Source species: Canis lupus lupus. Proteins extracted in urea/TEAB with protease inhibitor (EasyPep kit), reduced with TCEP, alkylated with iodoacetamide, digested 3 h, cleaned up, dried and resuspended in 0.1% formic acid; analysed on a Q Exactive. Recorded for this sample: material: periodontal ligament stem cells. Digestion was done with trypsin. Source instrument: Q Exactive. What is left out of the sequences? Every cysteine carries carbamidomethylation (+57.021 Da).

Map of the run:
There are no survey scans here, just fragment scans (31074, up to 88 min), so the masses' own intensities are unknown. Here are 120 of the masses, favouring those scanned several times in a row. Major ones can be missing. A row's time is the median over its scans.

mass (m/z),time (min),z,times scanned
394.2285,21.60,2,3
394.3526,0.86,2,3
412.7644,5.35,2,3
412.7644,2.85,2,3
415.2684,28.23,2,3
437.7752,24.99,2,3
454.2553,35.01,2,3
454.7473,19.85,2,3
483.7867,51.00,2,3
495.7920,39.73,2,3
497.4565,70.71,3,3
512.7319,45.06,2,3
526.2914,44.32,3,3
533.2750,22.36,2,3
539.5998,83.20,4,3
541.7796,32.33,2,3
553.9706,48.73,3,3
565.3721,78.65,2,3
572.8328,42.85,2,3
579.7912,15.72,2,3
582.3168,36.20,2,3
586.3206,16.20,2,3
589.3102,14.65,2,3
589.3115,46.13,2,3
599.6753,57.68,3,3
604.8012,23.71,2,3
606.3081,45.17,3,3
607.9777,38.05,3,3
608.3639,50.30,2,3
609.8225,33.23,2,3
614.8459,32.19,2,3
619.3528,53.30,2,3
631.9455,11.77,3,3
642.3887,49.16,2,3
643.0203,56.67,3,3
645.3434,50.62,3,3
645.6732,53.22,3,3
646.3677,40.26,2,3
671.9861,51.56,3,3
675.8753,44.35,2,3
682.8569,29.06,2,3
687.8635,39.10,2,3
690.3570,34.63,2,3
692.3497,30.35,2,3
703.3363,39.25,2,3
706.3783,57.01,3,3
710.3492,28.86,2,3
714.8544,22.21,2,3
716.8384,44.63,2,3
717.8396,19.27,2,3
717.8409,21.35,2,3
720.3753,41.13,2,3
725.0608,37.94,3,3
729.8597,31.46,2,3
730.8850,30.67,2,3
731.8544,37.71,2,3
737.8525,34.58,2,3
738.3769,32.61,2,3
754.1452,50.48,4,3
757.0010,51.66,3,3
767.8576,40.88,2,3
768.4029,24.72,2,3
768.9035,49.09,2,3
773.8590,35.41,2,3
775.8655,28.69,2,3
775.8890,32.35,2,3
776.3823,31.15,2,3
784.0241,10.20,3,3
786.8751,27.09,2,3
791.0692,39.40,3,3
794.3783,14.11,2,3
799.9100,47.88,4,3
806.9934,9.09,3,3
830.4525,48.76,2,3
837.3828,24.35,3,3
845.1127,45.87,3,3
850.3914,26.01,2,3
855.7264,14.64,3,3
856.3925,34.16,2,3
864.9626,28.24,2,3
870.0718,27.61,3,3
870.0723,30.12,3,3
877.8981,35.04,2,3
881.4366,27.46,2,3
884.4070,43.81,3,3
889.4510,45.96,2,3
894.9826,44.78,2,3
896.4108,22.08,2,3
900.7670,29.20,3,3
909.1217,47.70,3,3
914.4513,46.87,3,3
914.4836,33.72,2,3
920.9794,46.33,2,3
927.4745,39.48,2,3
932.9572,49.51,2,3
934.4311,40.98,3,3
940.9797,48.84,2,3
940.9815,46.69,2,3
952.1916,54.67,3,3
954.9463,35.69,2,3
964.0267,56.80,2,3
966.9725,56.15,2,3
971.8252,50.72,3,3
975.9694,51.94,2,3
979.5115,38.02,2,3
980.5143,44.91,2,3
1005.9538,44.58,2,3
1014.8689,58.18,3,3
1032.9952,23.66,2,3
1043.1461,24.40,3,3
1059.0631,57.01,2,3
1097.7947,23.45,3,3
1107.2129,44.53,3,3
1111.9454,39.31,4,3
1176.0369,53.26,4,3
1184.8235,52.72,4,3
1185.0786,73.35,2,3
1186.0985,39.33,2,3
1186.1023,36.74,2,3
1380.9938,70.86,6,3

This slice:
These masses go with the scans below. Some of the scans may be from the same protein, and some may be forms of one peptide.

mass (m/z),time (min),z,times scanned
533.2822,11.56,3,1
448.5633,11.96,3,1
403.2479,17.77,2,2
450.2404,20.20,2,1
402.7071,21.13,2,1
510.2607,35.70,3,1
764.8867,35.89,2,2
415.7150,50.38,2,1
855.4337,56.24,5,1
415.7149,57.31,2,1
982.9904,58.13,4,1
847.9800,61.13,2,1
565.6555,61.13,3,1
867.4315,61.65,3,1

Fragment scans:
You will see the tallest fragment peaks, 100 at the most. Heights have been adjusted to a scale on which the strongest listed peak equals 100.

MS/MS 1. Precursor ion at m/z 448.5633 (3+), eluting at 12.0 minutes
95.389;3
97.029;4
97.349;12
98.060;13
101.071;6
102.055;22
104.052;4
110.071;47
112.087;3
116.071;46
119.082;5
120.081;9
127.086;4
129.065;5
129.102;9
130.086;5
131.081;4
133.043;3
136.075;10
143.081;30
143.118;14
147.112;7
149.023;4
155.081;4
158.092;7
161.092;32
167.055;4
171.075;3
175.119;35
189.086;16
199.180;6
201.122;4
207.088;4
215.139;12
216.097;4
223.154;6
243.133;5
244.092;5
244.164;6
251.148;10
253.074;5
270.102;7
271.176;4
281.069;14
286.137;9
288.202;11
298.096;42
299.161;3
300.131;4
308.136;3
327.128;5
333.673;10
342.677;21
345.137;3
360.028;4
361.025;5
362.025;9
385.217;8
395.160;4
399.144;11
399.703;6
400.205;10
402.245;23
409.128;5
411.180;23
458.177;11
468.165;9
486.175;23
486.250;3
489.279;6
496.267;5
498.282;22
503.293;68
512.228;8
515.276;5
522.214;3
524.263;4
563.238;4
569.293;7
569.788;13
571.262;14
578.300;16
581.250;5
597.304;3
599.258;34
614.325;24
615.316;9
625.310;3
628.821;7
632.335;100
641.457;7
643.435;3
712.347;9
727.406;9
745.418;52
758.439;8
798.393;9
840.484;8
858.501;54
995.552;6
Candidates:
* STCHLIETNIR	very high, 99%
Annotated peaks: immonium E = 102.055, immonium H = 110.071, immonium R-NH3 = 112.087, immonium C(cam) = 133.043, y1-NH3 = 158.092, a2 = 161.092, b2-H2O = 171.075, y1 = 175.119, b2 = 189.086, int(IE-CO) = 215.139, int(TN) = 216.097, int(HL-CO) = 223.154, int(IE) = 243.133, int(HL) = 251.148, int(CH-CO) = 270.102, y2-NH3 = 271.176, y2 = 288.202, int(CH) = 298.096, b5++ = 300.131, int(ETN-H2O) = 327.128, int(ETN) = 345.137, y3-NH3 = 385.217, int(TCH) = 399.144, y3 = 402.245, int(CHL) = 411.180, a4 = 458.177, b4-H2O = 468.165, b4 = 486.175, y8-H2O++ = 489.279, y8++ = 498.282, y4 = 503.293, int(TCHL) = 512.228, int(CHLI) = 524.263, y9-H2O++ = 569.293, y9-NH3++ = 569.788, a5 = 571.262, y9++ = 578.300, b5-H2O = 581.250, b5 = 599.258, y5-H2O = 614.325, y10++ = 628.821, y5 = 632.335, b6 = 712.347, y6-H2O = 727.406, y6 = 745.418, y7-H2O = 840.484, y7 = 858.501, y8 = 995.552

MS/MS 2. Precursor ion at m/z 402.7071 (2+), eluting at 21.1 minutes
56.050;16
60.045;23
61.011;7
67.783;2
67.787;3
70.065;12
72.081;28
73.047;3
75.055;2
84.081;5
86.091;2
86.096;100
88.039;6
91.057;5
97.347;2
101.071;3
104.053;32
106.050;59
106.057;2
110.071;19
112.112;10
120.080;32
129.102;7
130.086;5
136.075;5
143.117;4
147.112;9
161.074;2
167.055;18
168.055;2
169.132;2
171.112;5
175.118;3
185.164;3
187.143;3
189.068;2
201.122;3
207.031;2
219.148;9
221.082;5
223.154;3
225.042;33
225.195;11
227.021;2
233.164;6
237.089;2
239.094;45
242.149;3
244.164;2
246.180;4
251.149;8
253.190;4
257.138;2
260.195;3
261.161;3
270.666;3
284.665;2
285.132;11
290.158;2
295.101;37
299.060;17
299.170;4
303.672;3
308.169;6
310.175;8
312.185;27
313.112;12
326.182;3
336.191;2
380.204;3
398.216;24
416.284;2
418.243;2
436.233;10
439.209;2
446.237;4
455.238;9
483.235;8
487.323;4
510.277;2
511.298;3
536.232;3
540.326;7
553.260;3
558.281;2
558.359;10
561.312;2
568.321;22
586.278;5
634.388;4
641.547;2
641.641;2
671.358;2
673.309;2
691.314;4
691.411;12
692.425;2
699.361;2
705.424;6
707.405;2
Candidates:
* LFHLGMS	very high, 99%
Annotated peaks: immonium S = 60.045, immonium L/I = 86.096, y1-H2O = 88.039, immonium M = 104.053, y1 = 106.050, immonium H = 110.071, immonium F = 120.080, a2 = 233.164, y2 = 237.089, b2 = 261.161, b5++ = 284.665, int(HLG) = 308.169, b3-H2O = 380.204, b3 = 398.216, int(HLGM) = 439.209, int(FHLG) = 455.238, b4 = 511.298, a5 = 540.326, b5 = 568.321, y6-H2O = 673.309, y6 = 691.314, b6 = 699.361
Another precursor seems to contribute: LGFAGLVK/2 at m/z 402.75, with y1 = 147.112, b2 = 171.112, y2 = 246.180, y4 = 416.284, b5 = 446.237, y5 = 487.323, y6 = 634.388, y7 = 691.411

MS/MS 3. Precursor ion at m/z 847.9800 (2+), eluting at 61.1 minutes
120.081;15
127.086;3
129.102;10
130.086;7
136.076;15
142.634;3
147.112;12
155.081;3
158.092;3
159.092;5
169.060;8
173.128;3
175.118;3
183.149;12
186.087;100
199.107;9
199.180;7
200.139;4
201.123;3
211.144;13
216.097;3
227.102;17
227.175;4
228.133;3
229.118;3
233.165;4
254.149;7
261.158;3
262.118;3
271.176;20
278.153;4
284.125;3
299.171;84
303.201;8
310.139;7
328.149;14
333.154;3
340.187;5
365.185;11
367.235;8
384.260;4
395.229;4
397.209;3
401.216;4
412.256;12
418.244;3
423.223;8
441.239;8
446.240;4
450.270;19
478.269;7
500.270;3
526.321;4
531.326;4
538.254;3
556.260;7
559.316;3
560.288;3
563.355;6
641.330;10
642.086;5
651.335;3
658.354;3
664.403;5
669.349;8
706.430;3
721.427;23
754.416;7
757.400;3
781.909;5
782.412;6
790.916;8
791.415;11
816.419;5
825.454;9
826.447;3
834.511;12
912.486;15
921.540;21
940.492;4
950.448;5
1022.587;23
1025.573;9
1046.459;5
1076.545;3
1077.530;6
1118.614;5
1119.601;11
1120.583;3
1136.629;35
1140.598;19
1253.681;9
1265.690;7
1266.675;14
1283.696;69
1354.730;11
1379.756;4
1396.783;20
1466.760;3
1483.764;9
Candidates:
* ANIIFNTSLGTIFGVK	very high, 99%
Annotated peaks: immonium F = 120.081, y1-H2O = 129.102, y1-NH3 = 130.086, y1 = 147.112, a2 = 158.092, b2-NH3 = 169.060, int(SL-CO) = 173.128, b2 = 186.087, int(II-CO) = 199.180, int(NI-CO) = 200.139, int(SL) = 201.123, int(NT) = 216.097, int(II) = 227.175, int(NI) = 228.133, int(IF-CO) = 233.165, int(IF) = 261.158, int(FN) = 262.118, a3 = 271.176, b3 = 299.171, y3 = 303.201, a4 = 384.260, b4-NH3 = 395.229, b4 = 412.256, y4 = 450.270, y5 = 563.355, y6 = 664.403, y7 = 721.427, y8 = 834.511, y9 = 921.540, y10 = 1022.587, y11-H2O = 1118.614, y11-NH3 = 1119.601, y11 = 1136.629, y12-H2O = 1265.690, y12-NH3 = 1266.675, y12 = 1283.696, y13-NH3 = 1379.756, y13 = 1396.783

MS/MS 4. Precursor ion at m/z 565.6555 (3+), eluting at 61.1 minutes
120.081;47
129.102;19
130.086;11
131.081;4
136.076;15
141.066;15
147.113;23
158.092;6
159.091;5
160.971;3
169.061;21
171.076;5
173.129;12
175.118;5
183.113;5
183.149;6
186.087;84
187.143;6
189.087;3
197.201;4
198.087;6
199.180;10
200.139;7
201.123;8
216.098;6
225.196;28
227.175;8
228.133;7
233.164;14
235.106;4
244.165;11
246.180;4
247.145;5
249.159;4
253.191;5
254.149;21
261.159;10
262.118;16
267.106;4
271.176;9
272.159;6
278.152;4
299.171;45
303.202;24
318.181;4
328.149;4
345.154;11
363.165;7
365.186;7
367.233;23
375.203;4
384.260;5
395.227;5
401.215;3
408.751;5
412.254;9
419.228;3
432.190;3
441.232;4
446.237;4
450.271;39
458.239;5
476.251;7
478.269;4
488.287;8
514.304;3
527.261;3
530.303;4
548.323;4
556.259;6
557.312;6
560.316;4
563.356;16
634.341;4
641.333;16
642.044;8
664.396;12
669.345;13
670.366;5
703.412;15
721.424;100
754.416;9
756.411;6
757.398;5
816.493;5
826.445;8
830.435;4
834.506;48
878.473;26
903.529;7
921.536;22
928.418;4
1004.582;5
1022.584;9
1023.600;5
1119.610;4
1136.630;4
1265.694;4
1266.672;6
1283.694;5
The same neutral mass as scan 3, in a different charge state and at about the same time. The peaks in common include that scan's y5, y6, y7, y8, y9, y10, y11 and y12.
Candidates:
* ANIIFNTSLGTIFGVK	very high, 99%
Annotated peaks: immonium F = 120.081, y1-H2O = 129.102, y1-NH3 = 130.086, y1 = 147.113, a2 = 158.092, b2-NH3 = 169.061, int(TS-H2O) = 171.076, int(SL-CO) = 173.129, int(SL-H2O) = 183.113, b2 = 186.087, int(TS) = 189.087, int(NT-H2O) = 198.087, int(II-CO) = 199.180, int(NI-CO) = 200.139, int(SL) = 201.123, int(NT) = 216.098, int(II) = 227.175, int(NI) = 228.133, int(IF-CO) = 233.164, y2 = 246.180, int(LGT-H2O) = 254.149, int(IF) = 261.159, int(FN) = 262.118, a3 = 271.176, int(LGT) = 272.159, b3 = 299.171, y3 = 303.202, int(IFG) = 318.181, int(FNT-H2O) = 345.154, int(FNT) = 363.165, int(IFN) = 375.203, a4 = 384.260, b4-NH3 = 395.227, y8-H2O++ = 408.751, b4 = 412.254, int(GTIF) = 419.228, y4 = 450.271, int(IFNT) = 476.251, int(NIIF) = 488.287, y5 = 563.356, y6 = 664.396, y7-H2O = 703.412, y7 = 721.424, y8-H2O = 816.493, y8 = 834.506, y9-H2O = 903.529, y9 = 921.536, y10-H2O = 1004.582, y10 = 1022.584, y11-NH3 = 1119.610, y11 = 1136.630, y12-H2O = 1265.694, y12-NH3 = 1266.672, y12 = 1283.694

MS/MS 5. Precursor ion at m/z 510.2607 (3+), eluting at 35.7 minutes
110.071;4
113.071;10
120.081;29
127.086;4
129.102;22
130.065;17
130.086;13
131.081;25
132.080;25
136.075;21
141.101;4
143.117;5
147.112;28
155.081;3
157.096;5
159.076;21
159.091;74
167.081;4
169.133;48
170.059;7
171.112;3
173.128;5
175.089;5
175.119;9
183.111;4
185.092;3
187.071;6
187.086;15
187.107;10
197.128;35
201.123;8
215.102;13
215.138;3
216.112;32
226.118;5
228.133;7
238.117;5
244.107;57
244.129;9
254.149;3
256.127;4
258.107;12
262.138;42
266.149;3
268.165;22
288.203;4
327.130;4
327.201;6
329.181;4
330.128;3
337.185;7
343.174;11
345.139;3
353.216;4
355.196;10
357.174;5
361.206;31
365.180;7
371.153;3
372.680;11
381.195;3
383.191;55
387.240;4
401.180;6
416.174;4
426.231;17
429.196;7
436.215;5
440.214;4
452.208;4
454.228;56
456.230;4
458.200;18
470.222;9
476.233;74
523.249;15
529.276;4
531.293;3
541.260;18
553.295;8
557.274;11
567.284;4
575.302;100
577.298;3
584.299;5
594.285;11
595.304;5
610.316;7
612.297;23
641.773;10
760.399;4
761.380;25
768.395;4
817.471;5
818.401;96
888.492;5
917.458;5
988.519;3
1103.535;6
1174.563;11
Candidates:
* ASPVADAVGWVDVDK	very high, 99%
Annotated peaks: y1-H2O = 129.102, y1-NH3 = 130.086, a2 = 131.081, int(VA-CO) = 143.117, y1 = 147.112, int(VG) = 157.096, b2 = 159.076, immonium W = 159.091, int(SP-H2O) = 167.081, int(PV-CO) = 169.133, int(VA) = 171.112, int(SP) = 185.092, int(AD) = 187.071, int(VD-CO) = 187.107, int(PV) = 197.128, int(VD) = 215.102, int(GW-CO) = 216.112, a3 = 228.133, b3-H2O = 238.117, int(GW) = 244.107, y2-H2O = 244.129, b3 = 256.127, int(ADA) = 258.107, y2 = 262.138, int(PVA) = 268.165, a4 = 327.201, int(DVD) = 330.128, b4-H2O = 337.185, int(VGW) = 343.174, b4 = 355.196, int(VADA) = 357.174, y3 = 361.206, y6-NH3++ = 372.680, y6++ = 381.195, int(PVAD) = 383.191, int(WVD) = 401.180, b5 = 426.231, int(VDVD) = 429.196, int(PVADA) = 454.228, int(GWVD) = 458.200, y4 = 476.233, b6-H2O = 523.249, b6 = 541.260, int(PVADAV) = 553.295, y5 = 575.302, a7 = 584.299, b7-H2O = 594.285, b7 = 612.297, y6 = 761.380, y7 = 818.401, y10 = 1103.535, y11 = 1174.563

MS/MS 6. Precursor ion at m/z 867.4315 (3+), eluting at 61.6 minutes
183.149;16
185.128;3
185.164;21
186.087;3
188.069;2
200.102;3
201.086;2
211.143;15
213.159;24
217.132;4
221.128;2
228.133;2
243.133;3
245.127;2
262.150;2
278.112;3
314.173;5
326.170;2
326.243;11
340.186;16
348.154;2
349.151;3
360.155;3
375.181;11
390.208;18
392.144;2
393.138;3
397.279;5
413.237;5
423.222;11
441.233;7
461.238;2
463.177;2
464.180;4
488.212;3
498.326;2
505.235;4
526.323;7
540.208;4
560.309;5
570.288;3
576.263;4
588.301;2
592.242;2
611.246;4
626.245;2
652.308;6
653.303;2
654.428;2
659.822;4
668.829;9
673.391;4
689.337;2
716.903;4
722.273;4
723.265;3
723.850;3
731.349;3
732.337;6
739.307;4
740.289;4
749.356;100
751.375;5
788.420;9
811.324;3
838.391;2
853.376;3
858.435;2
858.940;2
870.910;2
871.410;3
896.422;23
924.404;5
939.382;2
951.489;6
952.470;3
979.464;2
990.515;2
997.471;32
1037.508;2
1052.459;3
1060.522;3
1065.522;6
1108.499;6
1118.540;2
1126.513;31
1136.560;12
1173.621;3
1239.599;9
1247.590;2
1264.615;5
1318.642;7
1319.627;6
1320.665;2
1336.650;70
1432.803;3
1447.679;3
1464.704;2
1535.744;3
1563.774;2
Candidates:
* VILAEFDYNAQPLETFPFDQSR	very high, 99%
Annotated peaks: int(PL-CO) = 183.149, int(LA) = 185.128, a2 = 185.164, int(NA) = 186.087, int(AQ) = 200.102, int(AE) = 201.086, int(PL) = 211.143, b2 = 213.159, int(LE) = 243.133, y2-NH3 = 245.127, y2 = 262.150, int(YN) = 278.112, b3 = 326.243, int(PLE) = 340.186, int(AEF) = 348.154, int(YNA) = 349.151, int(PFD) = 360.155, y6++ = 375.181, y3 = 390.208, int(EFD) = 392.144, int(DYN) = 393.138, b4 = 397.279, int(PLET) = 441.233, int(LAEF) = 461.238, int(AEFD) = 463.177, int(DYNA) = 464.180, y4-NH3 = 488.212, a5 = 498.326, y4 = 505.235, b5 = 526.323, int(FDYN) = 540.208, int(PLETF) = 588.301, y5 = 652.308, y11-H2O++ = 659.822, y11++ = 668.829, b6 = 673.391, y12-H2O++ = 723.850, y6-H2O = 731.349, y6 = 749.356, b7 = 788.420, y7 = 896.422, y8-H2O = 979.464, y8 = 997.471, b9 = 1065.522, y9-H2O = 1108.499, b10-H2O = 1118.540, y9 = 1126.513, b10 = 1136.560, y10 = 1239.599, b11-NH3 = 1247.590, b11 = 1264.615, y11-H2O = 1318.642, y11-NH3 = 1319.627, y11 = 1336.650, y12-NH3 = 1447.679, y12 = 1464.704, y13 = 1535.744

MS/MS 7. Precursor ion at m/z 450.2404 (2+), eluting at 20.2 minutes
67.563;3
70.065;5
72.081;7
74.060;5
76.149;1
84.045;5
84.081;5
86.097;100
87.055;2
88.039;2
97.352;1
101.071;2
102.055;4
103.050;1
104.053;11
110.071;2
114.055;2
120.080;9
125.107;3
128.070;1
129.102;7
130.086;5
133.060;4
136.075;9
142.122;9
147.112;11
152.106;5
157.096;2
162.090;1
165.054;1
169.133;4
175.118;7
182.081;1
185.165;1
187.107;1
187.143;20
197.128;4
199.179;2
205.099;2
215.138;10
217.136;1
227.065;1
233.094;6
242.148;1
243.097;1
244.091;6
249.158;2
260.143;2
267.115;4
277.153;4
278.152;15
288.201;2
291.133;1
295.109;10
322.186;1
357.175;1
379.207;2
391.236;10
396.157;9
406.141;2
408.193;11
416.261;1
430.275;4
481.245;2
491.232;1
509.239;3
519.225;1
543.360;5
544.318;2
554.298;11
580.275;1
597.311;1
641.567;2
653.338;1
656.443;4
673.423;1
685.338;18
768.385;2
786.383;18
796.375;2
Candidates:
* LTMYLMK	very high, 99%
Annotated peaks: immonium T = 74.060, immonium K-NH3 = 84.081, immonium L/I = 86.097, immonium M = 104.053, y1-H2O = 129.102, y1-NH3 = 130.086, immonium Y = 136.075, y1 = 147.112, a2 = 187.143, b2-H2O = 197.128, int(TM-CO) = 205.099, b2 = 215.138, int(TM) = 233.094, int(YL-CO) = 249.158, y2-H2O = 260.143, int(MY-CO) = 267.115, int(YL) = 277.153, y2 = 278.152, int(MY) = 295.109, y3 = 391.236, int(TMY) = 396.157, int(MYL) = 408.193, a4 = 481.245, b4-H2O = 491.232, b4 = 509.239, y4 = 554.298, y5 = 685.338, y6 = 786.383
Another precursor seems to contribute: DQLLAAIR/2 at m/z 450.27, with y1 = 175.118, b2 = 244.091, y2 = 288.201, b3 = 357.175, y4 = 430.275, y5 = 543.360, y6 = 656.443

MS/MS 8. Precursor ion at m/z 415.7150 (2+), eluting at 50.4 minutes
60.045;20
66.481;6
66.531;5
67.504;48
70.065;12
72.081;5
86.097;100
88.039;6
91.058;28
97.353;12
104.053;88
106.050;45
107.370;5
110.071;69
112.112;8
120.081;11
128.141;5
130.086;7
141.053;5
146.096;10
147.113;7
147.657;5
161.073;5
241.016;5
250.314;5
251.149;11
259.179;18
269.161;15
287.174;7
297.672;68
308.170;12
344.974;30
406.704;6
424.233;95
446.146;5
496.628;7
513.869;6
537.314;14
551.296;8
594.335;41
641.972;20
Compared with scan 2, the neutral mass is about 26.02 Da heavier. Shared peaks include scan 2's y1. Shifted by that mass, divided by the ion's charge: scan 2's b2 to 287.174, b3 to 424.233, b4 to 537.314, b5 to 594.335, b5++ to 297.672.
Candidates:
* (+26.02)-LFHLGMS	high, 85%
* other	very low, 15%
Annotated peaks: immonium S = 60.045, immonium L/I = 86.097, y1-H2O = 88.039, immonium M = 104.053, y1 = 106.050, immonium H = 110.071, a1 = 112.112, immonium F = 120.081, int(HL) = 251.149, a2 = 259.179, b4++ = 269.161, b2 = 287.174, b5++ = 297.672, int(HLG) = 308.170, precursor-H2O++ = 406.704, b3 = 424.233, b4 = 537.314, b5 = 594.335

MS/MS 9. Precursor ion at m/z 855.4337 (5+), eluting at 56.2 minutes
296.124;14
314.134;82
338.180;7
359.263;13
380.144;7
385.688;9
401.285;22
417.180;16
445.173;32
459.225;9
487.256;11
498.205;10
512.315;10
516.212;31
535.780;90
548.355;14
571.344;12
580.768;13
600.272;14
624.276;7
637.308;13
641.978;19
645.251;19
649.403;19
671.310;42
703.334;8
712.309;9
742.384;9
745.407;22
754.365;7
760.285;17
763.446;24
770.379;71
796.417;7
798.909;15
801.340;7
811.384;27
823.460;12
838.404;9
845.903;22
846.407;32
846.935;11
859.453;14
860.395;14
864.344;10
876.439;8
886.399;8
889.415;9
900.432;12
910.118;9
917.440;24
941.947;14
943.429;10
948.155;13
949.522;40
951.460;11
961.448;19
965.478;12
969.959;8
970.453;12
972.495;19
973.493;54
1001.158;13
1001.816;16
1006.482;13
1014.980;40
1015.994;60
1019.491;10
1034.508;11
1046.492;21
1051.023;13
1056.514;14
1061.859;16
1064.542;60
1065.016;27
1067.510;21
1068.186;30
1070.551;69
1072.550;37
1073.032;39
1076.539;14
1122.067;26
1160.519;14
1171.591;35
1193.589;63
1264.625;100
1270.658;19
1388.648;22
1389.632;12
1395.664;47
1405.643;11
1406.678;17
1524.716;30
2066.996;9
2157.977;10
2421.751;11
Candidates:
* ADRQEAVFENLDKPGETQVISYEMLHVTPPMSSPDVLK at M+2	high, 90%
Annotated peaks: int(HVT) = 338.180, y3 = 359.263, int(SYE) = 380.144, b7++ = 385.688, b8++ = 459.225, y9++ = 487.256, y10++ = 535.780, y5 = 571.344, b10++ = 580.768, b5 = 600.272, b11++ = 637.308, b6 = 671.310, a7 = 742.384, y7 = 745.407, b7 = 770.379, y8 = 876.439, b16++ = 900.432, b8 = 917.440, b17-H2O++ = 941.947, y17++ = 972.495, y9 = 973.493, b26+++ = 1001.158, b18-NH3++ = 1006.482, b18++ = 1014.980, y18++ = 1015.994, b9 = 1046.492, y10 = 1070.551, y19++ = 1072.550, y20++ = 1122.067, b10 = 1160.519, y11 = 1171.591, y12 = 1270.658, b12 = 1388.648

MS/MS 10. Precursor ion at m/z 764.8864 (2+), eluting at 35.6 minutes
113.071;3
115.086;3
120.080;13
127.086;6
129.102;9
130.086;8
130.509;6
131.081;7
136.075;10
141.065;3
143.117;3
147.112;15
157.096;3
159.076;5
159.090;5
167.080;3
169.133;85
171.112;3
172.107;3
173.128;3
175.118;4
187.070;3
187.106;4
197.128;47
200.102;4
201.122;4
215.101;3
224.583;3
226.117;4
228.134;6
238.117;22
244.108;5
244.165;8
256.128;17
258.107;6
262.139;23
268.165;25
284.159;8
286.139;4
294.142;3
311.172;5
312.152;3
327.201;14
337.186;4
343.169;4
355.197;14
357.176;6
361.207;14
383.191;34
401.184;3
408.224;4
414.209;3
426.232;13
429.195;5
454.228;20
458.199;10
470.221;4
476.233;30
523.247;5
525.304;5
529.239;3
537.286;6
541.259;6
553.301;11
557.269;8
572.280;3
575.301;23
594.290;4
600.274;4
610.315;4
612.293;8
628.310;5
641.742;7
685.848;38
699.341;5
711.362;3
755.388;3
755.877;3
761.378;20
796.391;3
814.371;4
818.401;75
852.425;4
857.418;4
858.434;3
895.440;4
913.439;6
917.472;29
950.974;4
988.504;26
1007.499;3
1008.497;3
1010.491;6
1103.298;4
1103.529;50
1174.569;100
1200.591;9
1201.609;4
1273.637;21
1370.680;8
The same neutral mass as scan 5, in a different charge state and at about the same time. Recurring here: that scan's y2, y3, y4, y5, y6, y7, y10 and y11.
Candidates:
* ASPVADAVGWVDVDK	very high, 99%
Annotated peaks: y1-H2O = 129.102, y1-NH3 = 130.086, a2 = 131.081, b2-H2O = 141.065, int(VA-CO) = 143.117, y1 = 147.112, int(VG) = 157.096, b2 = 159.076, immonium W = 159.090, int(PV-CO) = 169.133, int(VA) = 171.112, int(AD) = 187.070, int(VD-CO) = 187.106, int(PV) = 197.128, int(VD) = 215.101, a3 = 228.134, b3-H2O = 238.117, int(GW) = 244.108, b3 = 256.128, int(ADA) = 258.107, y2 = 262.139, int(PVA) = 268.165, int(SPV) = 284.159, int(VAD) = 286.139, a4 = 327.201, b4-H2O = 337.186, b4 = 355.197, int(VADA) = 357.176, y3 = 361.207, int(PVAD) = 383.191, b5-H2O = 408.224, int(AVGW) = 414.209, b5 = 426.232, int(VDVD) = 429.195, int(PVADA) = 454.228, int(GWVD) = 458.199, y4 = 476.233, b6-H2O = 523.247, b6 = 541.259, y5 = 575.301, b7-H2O = 594.290, b7 = 612.293, y13++ = 685.848, b8 = 711.362, precursor-H2O++ = 755.877, y6 = 761.378, y7 = 818.401, y8 = 917.472, y9 = 988.504, y10 = 1103.529, y11 = 1174.569, y12 = 1273.637, y13 = 1370.680

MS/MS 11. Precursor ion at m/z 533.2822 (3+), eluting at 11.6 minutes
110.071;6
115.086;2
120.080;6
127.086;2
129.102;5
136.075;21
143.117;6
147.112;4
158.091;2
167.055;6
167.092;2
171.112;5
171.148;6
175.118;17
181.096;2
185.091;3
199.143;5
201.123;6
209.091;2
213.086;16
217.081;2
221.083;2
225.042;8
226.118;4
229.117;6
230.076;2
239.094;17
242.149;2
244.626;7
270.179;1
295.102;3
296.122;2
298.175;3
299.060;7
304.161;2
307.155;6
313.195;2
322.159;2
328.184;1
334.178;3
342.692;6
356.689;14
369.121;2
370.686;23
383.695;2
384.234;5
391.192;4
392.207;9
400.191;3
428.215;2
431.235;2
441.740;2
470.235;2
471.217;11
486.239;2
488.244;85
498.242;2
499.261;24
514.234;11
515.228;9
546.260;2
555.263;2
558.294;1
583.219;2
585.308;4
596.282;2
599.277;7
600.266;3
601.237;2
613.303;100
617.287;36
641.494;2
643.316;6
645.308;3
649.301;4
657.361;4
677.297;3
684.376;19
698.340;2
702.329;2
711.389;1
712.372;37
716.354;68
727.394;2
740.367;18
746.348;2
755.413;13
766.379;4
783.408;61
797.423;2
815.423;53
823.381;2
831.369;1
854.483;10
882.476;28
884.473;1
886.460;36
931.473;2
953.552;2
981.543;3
Candidates:
* RVGADNVAVVEPSER	very high, 99%
Annotated peaks: b2-NH3++ = 120.080, int(VA-CO) = 143.117, y1-NH3 = 158.091, int(VA) = 171.112, int(VV-CO) = 171.148, y1 = 175.118, int(PS) = 185.091, int(VV) = 199.143, int(VE-CO) = 201.123, int(SE) = 217.081, int(VE) = 229.117, int(DN) = 230.076, y4++ = 244.626, int(VAV) = 270.179, y2 = 304.161, b6++ = 307.155, b3 = 313.195, int(VVE) = 328.184, b7++ = 356.689, b8-NH3++ = 383.695, b4 = 384.234, y3 = 391.192, b8++ = 392.207, b9++ = 441.740, y4-H2O = 470.235, y4-NH3 = 471.217, y4 = 488.244, b5 = 499.261, a6 = 585.308, b6-NH3 = 596.282, y5-H2O = 599.277, b6 = 613.303, y5 = 617.287, y12++ = 643.316, a7 = 684.376, y6-H2O = 698.340, b7 = 712.372, y6 = 716.354, a8 = 755.413, b8-NH3 = 766.379, b8 = 783.408, y7 = 815.423, a9 = 854.483, b9 = 882.476, y8 = 886.460, a10 = 953.552, b10 = 981.543
Another precursor seems to contribute: RDQNYPGAIAIHHPNVAEK/4 at m/z 533.28, with y1 = 147.112, b3 = 400.191, b4 = 514.234, b5 = 677.297, b7 = 831.369, y8 = 931.473

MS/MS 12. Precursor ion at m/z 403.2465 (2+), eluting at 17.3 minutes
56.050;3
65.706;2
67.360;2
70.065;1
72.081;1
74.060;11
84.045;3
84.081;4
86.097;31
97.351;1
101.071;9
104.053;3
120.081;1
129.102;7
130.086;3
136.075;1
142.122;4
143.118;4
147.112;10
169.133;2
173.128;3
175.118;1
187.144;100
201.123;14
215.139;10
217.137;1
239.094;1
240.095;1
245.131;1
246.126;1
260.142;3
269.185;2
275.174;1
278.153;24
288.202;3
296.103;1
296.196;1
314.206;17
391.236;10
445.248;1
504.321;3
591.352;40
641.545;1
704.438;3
Candidates:
* TISLIMK	very high, 99%
Annotated peaks: a1 = 74.060, immonium K-NH3 = 84.081, immonium L/I = 86.097, immonium M = 104.053, y1-H2O = 129.102, y1-NH3 = 130.086, y1 = 147.112, int(IS-CO) = 173.128, a2 = 187.144, int(IS) = 201.123, b2 = 215.139, int(IM-CO) = 217.137, int(IM) = 245.131, y2-H2O = 260.142, y2 = 278.153, int(ISL-H2O) = 296.196, int(ISL) = 314.206, y3 = 391.236, int(SLIM) = 445.248, y4 = 504.321, y5 = 591.352, y6 = 704.438

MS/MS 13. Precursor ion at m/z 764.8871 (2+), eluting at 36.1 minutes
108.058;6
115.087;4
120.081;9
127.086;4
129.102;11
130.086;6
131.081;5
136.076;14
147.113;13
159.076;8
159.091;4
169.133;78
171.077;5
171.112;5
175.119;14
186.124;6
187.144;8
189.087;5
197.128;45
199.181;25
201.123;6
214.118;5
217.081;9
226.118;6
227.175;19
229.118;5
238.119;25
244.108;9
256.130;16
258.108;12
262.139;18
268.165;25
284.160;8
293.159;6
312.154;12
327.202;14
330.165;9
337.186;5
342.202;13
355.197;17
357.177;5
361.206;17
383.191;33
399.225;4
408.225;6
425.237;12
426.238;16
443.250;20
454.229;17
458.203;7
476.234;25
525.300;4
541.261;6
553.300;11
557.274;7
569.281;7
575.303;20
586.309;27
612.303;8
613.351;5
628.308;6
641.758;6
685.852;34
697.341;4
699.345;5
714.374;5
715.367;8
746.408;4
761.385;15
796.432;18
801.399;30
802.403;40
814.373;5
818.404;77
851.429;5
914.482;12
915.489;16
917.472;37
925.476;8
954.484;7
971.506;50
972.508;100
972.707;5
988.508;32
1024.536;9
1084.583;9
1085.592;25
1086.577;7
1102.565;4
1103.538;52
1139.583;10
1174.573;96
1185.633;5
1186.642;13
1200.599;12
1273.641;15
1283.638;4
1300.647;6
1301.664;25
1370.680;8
Same neutral mass as scan 5, in a different charge state and at about the same time. Shared peaks include that scan's y2, y3, y4, y5, y6, y7, y10 and y11.
Candidates:
* ASPVADAVGWVDVDK	very high, 99%
Annotated peaks: y1-H2O = 129.102, y1-NH3 = 130.086, a2 = 131.081, y1 = 147.113, b2 = 159.076, immonium W = 159.091, b3-H2O = 238.119, b3 = 256.130, int(ADA) = 258.108, y2 = 262.139, int(PVA) = 268.165, int(SPV) = 284.160, a4 = 327.202, b4-H2O = 337.186, b4 = 355.197, int(VADA) = 357.177, y3 = 361.206, int(PVAD) = 383.191, b5-H2O = 408.225, b5 = 426.238, int(PVADA) = 454.229, int(GWVD) = 458.203, y4 = 476.234, b6 = 541.261, int(PVADAV) = 553.300, y5 = 575.303, b7 = 612.303, y13++ = 685.852, y6 = 761.385, y7 = 818.404, y8 = 917.472, y9 = 988.508, y10 = 1103.538, y11 = 1174.573, y12 = 1273.641
Another precursor seems to contribute: LLDTIGISQPQWR/2 at m/z 763.92, with y1 = 175.119, b2 = 227.175, b3 = 342.202, b4 = 443.250, y4 = 586.309, b6 = 613.351, y6 = 801.399, y7 = 914.482, y8 = 971.506, y9 = 1084.583, y10 = 1185.633

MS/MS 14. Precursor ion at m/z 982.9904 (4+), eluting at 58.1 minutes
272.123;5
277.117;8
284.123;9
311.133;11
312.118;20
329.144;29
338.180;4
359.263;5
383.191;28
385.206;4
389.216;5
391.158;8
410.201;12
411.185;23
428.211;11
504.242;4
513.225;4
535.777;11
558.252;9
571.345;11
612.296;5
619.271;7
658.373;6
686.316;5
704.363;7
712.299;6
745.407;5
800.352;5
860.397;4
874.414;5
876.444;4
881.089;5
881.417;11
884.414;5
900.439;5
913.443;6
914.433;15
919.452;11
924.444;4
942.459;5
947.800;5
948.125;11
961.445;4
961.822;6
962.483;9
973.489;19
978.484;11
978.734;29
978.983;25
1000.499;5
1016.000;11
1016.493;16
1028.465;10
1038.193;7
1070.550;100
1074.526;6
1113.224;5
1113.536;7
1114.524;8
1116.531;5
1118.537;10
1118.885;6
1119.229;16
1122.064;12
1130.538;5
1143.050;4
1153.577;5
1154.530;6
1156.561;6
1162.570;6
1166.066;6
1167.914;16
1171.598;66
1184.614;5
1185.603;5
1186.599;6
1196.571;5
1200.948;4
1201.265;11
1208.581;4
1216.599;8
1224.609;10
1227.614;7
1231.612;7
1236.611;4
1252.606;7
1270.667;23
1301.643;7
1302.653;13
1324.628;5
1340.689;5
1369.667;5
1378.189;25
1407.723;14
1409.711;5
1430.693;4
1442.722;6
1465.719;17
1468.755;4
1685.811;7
Candidates:
* QEAVFENLDKPGETQVISYEMLHVTPPMSSPDVLK	very high, 99%
Annotated peaks: int(SSP) = 272.123, int(FE) = 277.117, int(PGE) = 284.123, b3-H2O = 311.133, b3-NH3 = 312.118, b3 = 329.144, int(HVT) = 338.180, y3 = 359.263, int(FEN) = 391.158, b4-H2O = 410.201, b4-NH3 = 411.185, b4 = 428.211, int(FENL) = 504.242, int(PGETQ) = 513.225, y10++ = 535.777, b5-NH3 = 558.252, y5 = 571.345, int(PGETQV) = 612.296, y6 = 658.373, b6-H2O = 686.316, y13++ = 704.363, y7 = 745.407, b7-H2O = 800.352, y8 = 876.444, b8-H2O = 913.443, b8-NH3 = 914.433, y26+++ = 961.822, y9 = 973.489, precursor-H2O++++ = 978.484, precursor-NH3++++ = 978.734, precursor-NH3++++ 13C = 978.983, y18++ = 1016.000, b9-H2O = 1028.465, y10 = 1070.550, y30+++ = 1118.885, y30+++ 13C = 1119.229, y20++ = 1122.064, b20-H2O++ = 1130.538, y11-H2O = 1153.577, b10-H2O = 1156.561, y31+++ = 1167.914, y11 = 1171.598, y33+++ = 1224.609, y22-H2O++ = 1227.614, y22++ = 1236.611, b22-H2O++ = 1252.606, y12 = 1270.667, y25-NH3++ = 1369.667, y25++ = 1378.189, y13 = 1407.723

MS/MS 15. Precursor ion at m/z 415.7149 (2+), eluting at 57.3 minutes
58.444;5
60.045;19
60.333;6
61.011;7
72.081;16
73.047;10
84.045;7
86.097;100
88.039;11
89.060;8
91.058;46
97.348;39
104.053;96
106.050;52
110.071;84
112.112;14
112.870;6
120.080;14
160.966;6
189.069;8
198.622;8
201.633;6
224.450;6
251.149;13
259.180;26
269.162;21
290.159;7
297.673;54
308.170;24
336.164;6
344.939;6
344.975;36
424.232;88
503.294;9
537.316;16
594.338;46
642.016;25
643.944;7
The same precursor as scan 8, but 7 min later. Shared peaks include scan 8's b3, b4, b4++, b5, b5++ and y1.
Candidates:
* (+26.02)-LFHLGMS	high, 85%
* other	very low, 15%
Annotated peaks: immonium S = 60.045, immonium L/I = 86.097, y1-H2O = 88.039, immonium M = 104.053, y1 = 106.050, immonium H = 110.071, a1 = 112.112, immonium F = 120.080, int(GM) = 189.069, int(HL) = 251.149, a2 = 259.180, b4++ = 269.162, b5++ = 297.673, int(HLG) = 308.170, b3 = 424.232, b4 = 537.316, b5 = 594.338

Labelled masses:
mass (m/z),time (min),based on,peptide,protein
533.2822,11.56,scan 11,RVGADNVAVVEPSER,SQOR
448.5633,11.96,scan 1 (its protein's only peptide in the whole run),STCHLIETNIR,KCNMB1 (rests on one peptide)
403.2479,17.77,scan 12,TISLIMK,SQOR
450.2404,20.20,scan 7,LTMYLMK,SQOR
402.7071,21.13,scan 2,LFHLGMS,SQOR
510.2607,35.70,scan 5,ASPVADAVGWVDVDK,SQOR
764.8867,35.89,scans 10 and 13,ASPVADAVGWVDVDK,SQOR
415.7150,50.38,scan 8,(+26.02)-LFHLGMS,SQOR
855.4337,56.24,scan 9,ADRQEAVFENLDKPGETQVISYEMLHVTPPMSSPDVLK at M+2,SQOR
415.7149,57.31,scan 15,(+26.02)-LFHLGMS,SQOR
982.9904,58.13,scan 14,QEAVFENLDKPGETQVISYEMLHVTPPMSSPDVLK,SQOR
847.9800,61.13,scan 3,ANIIFNTSLGTIFGVK,SQOR
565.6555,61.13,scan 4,ANIIFNTSLGTIFGVK,SQOR
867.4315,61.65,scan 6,VILAEFDYNAQPLETFPFDQSR,SQOR

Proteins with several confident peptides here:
- Scans 2, 3, 4, 5, 6, 7, 8, 9, 10, 11, 12, 13, 14 and 15: 9 peptides of Sulfide:quinone oxidoreductase, mitochondrial (SQOR, A0A8C0RIL1). These scans cover residues 65-79, 225-240, 268-320, 359-365, 388-409, 412-418 and 444-450 of its 450 residues.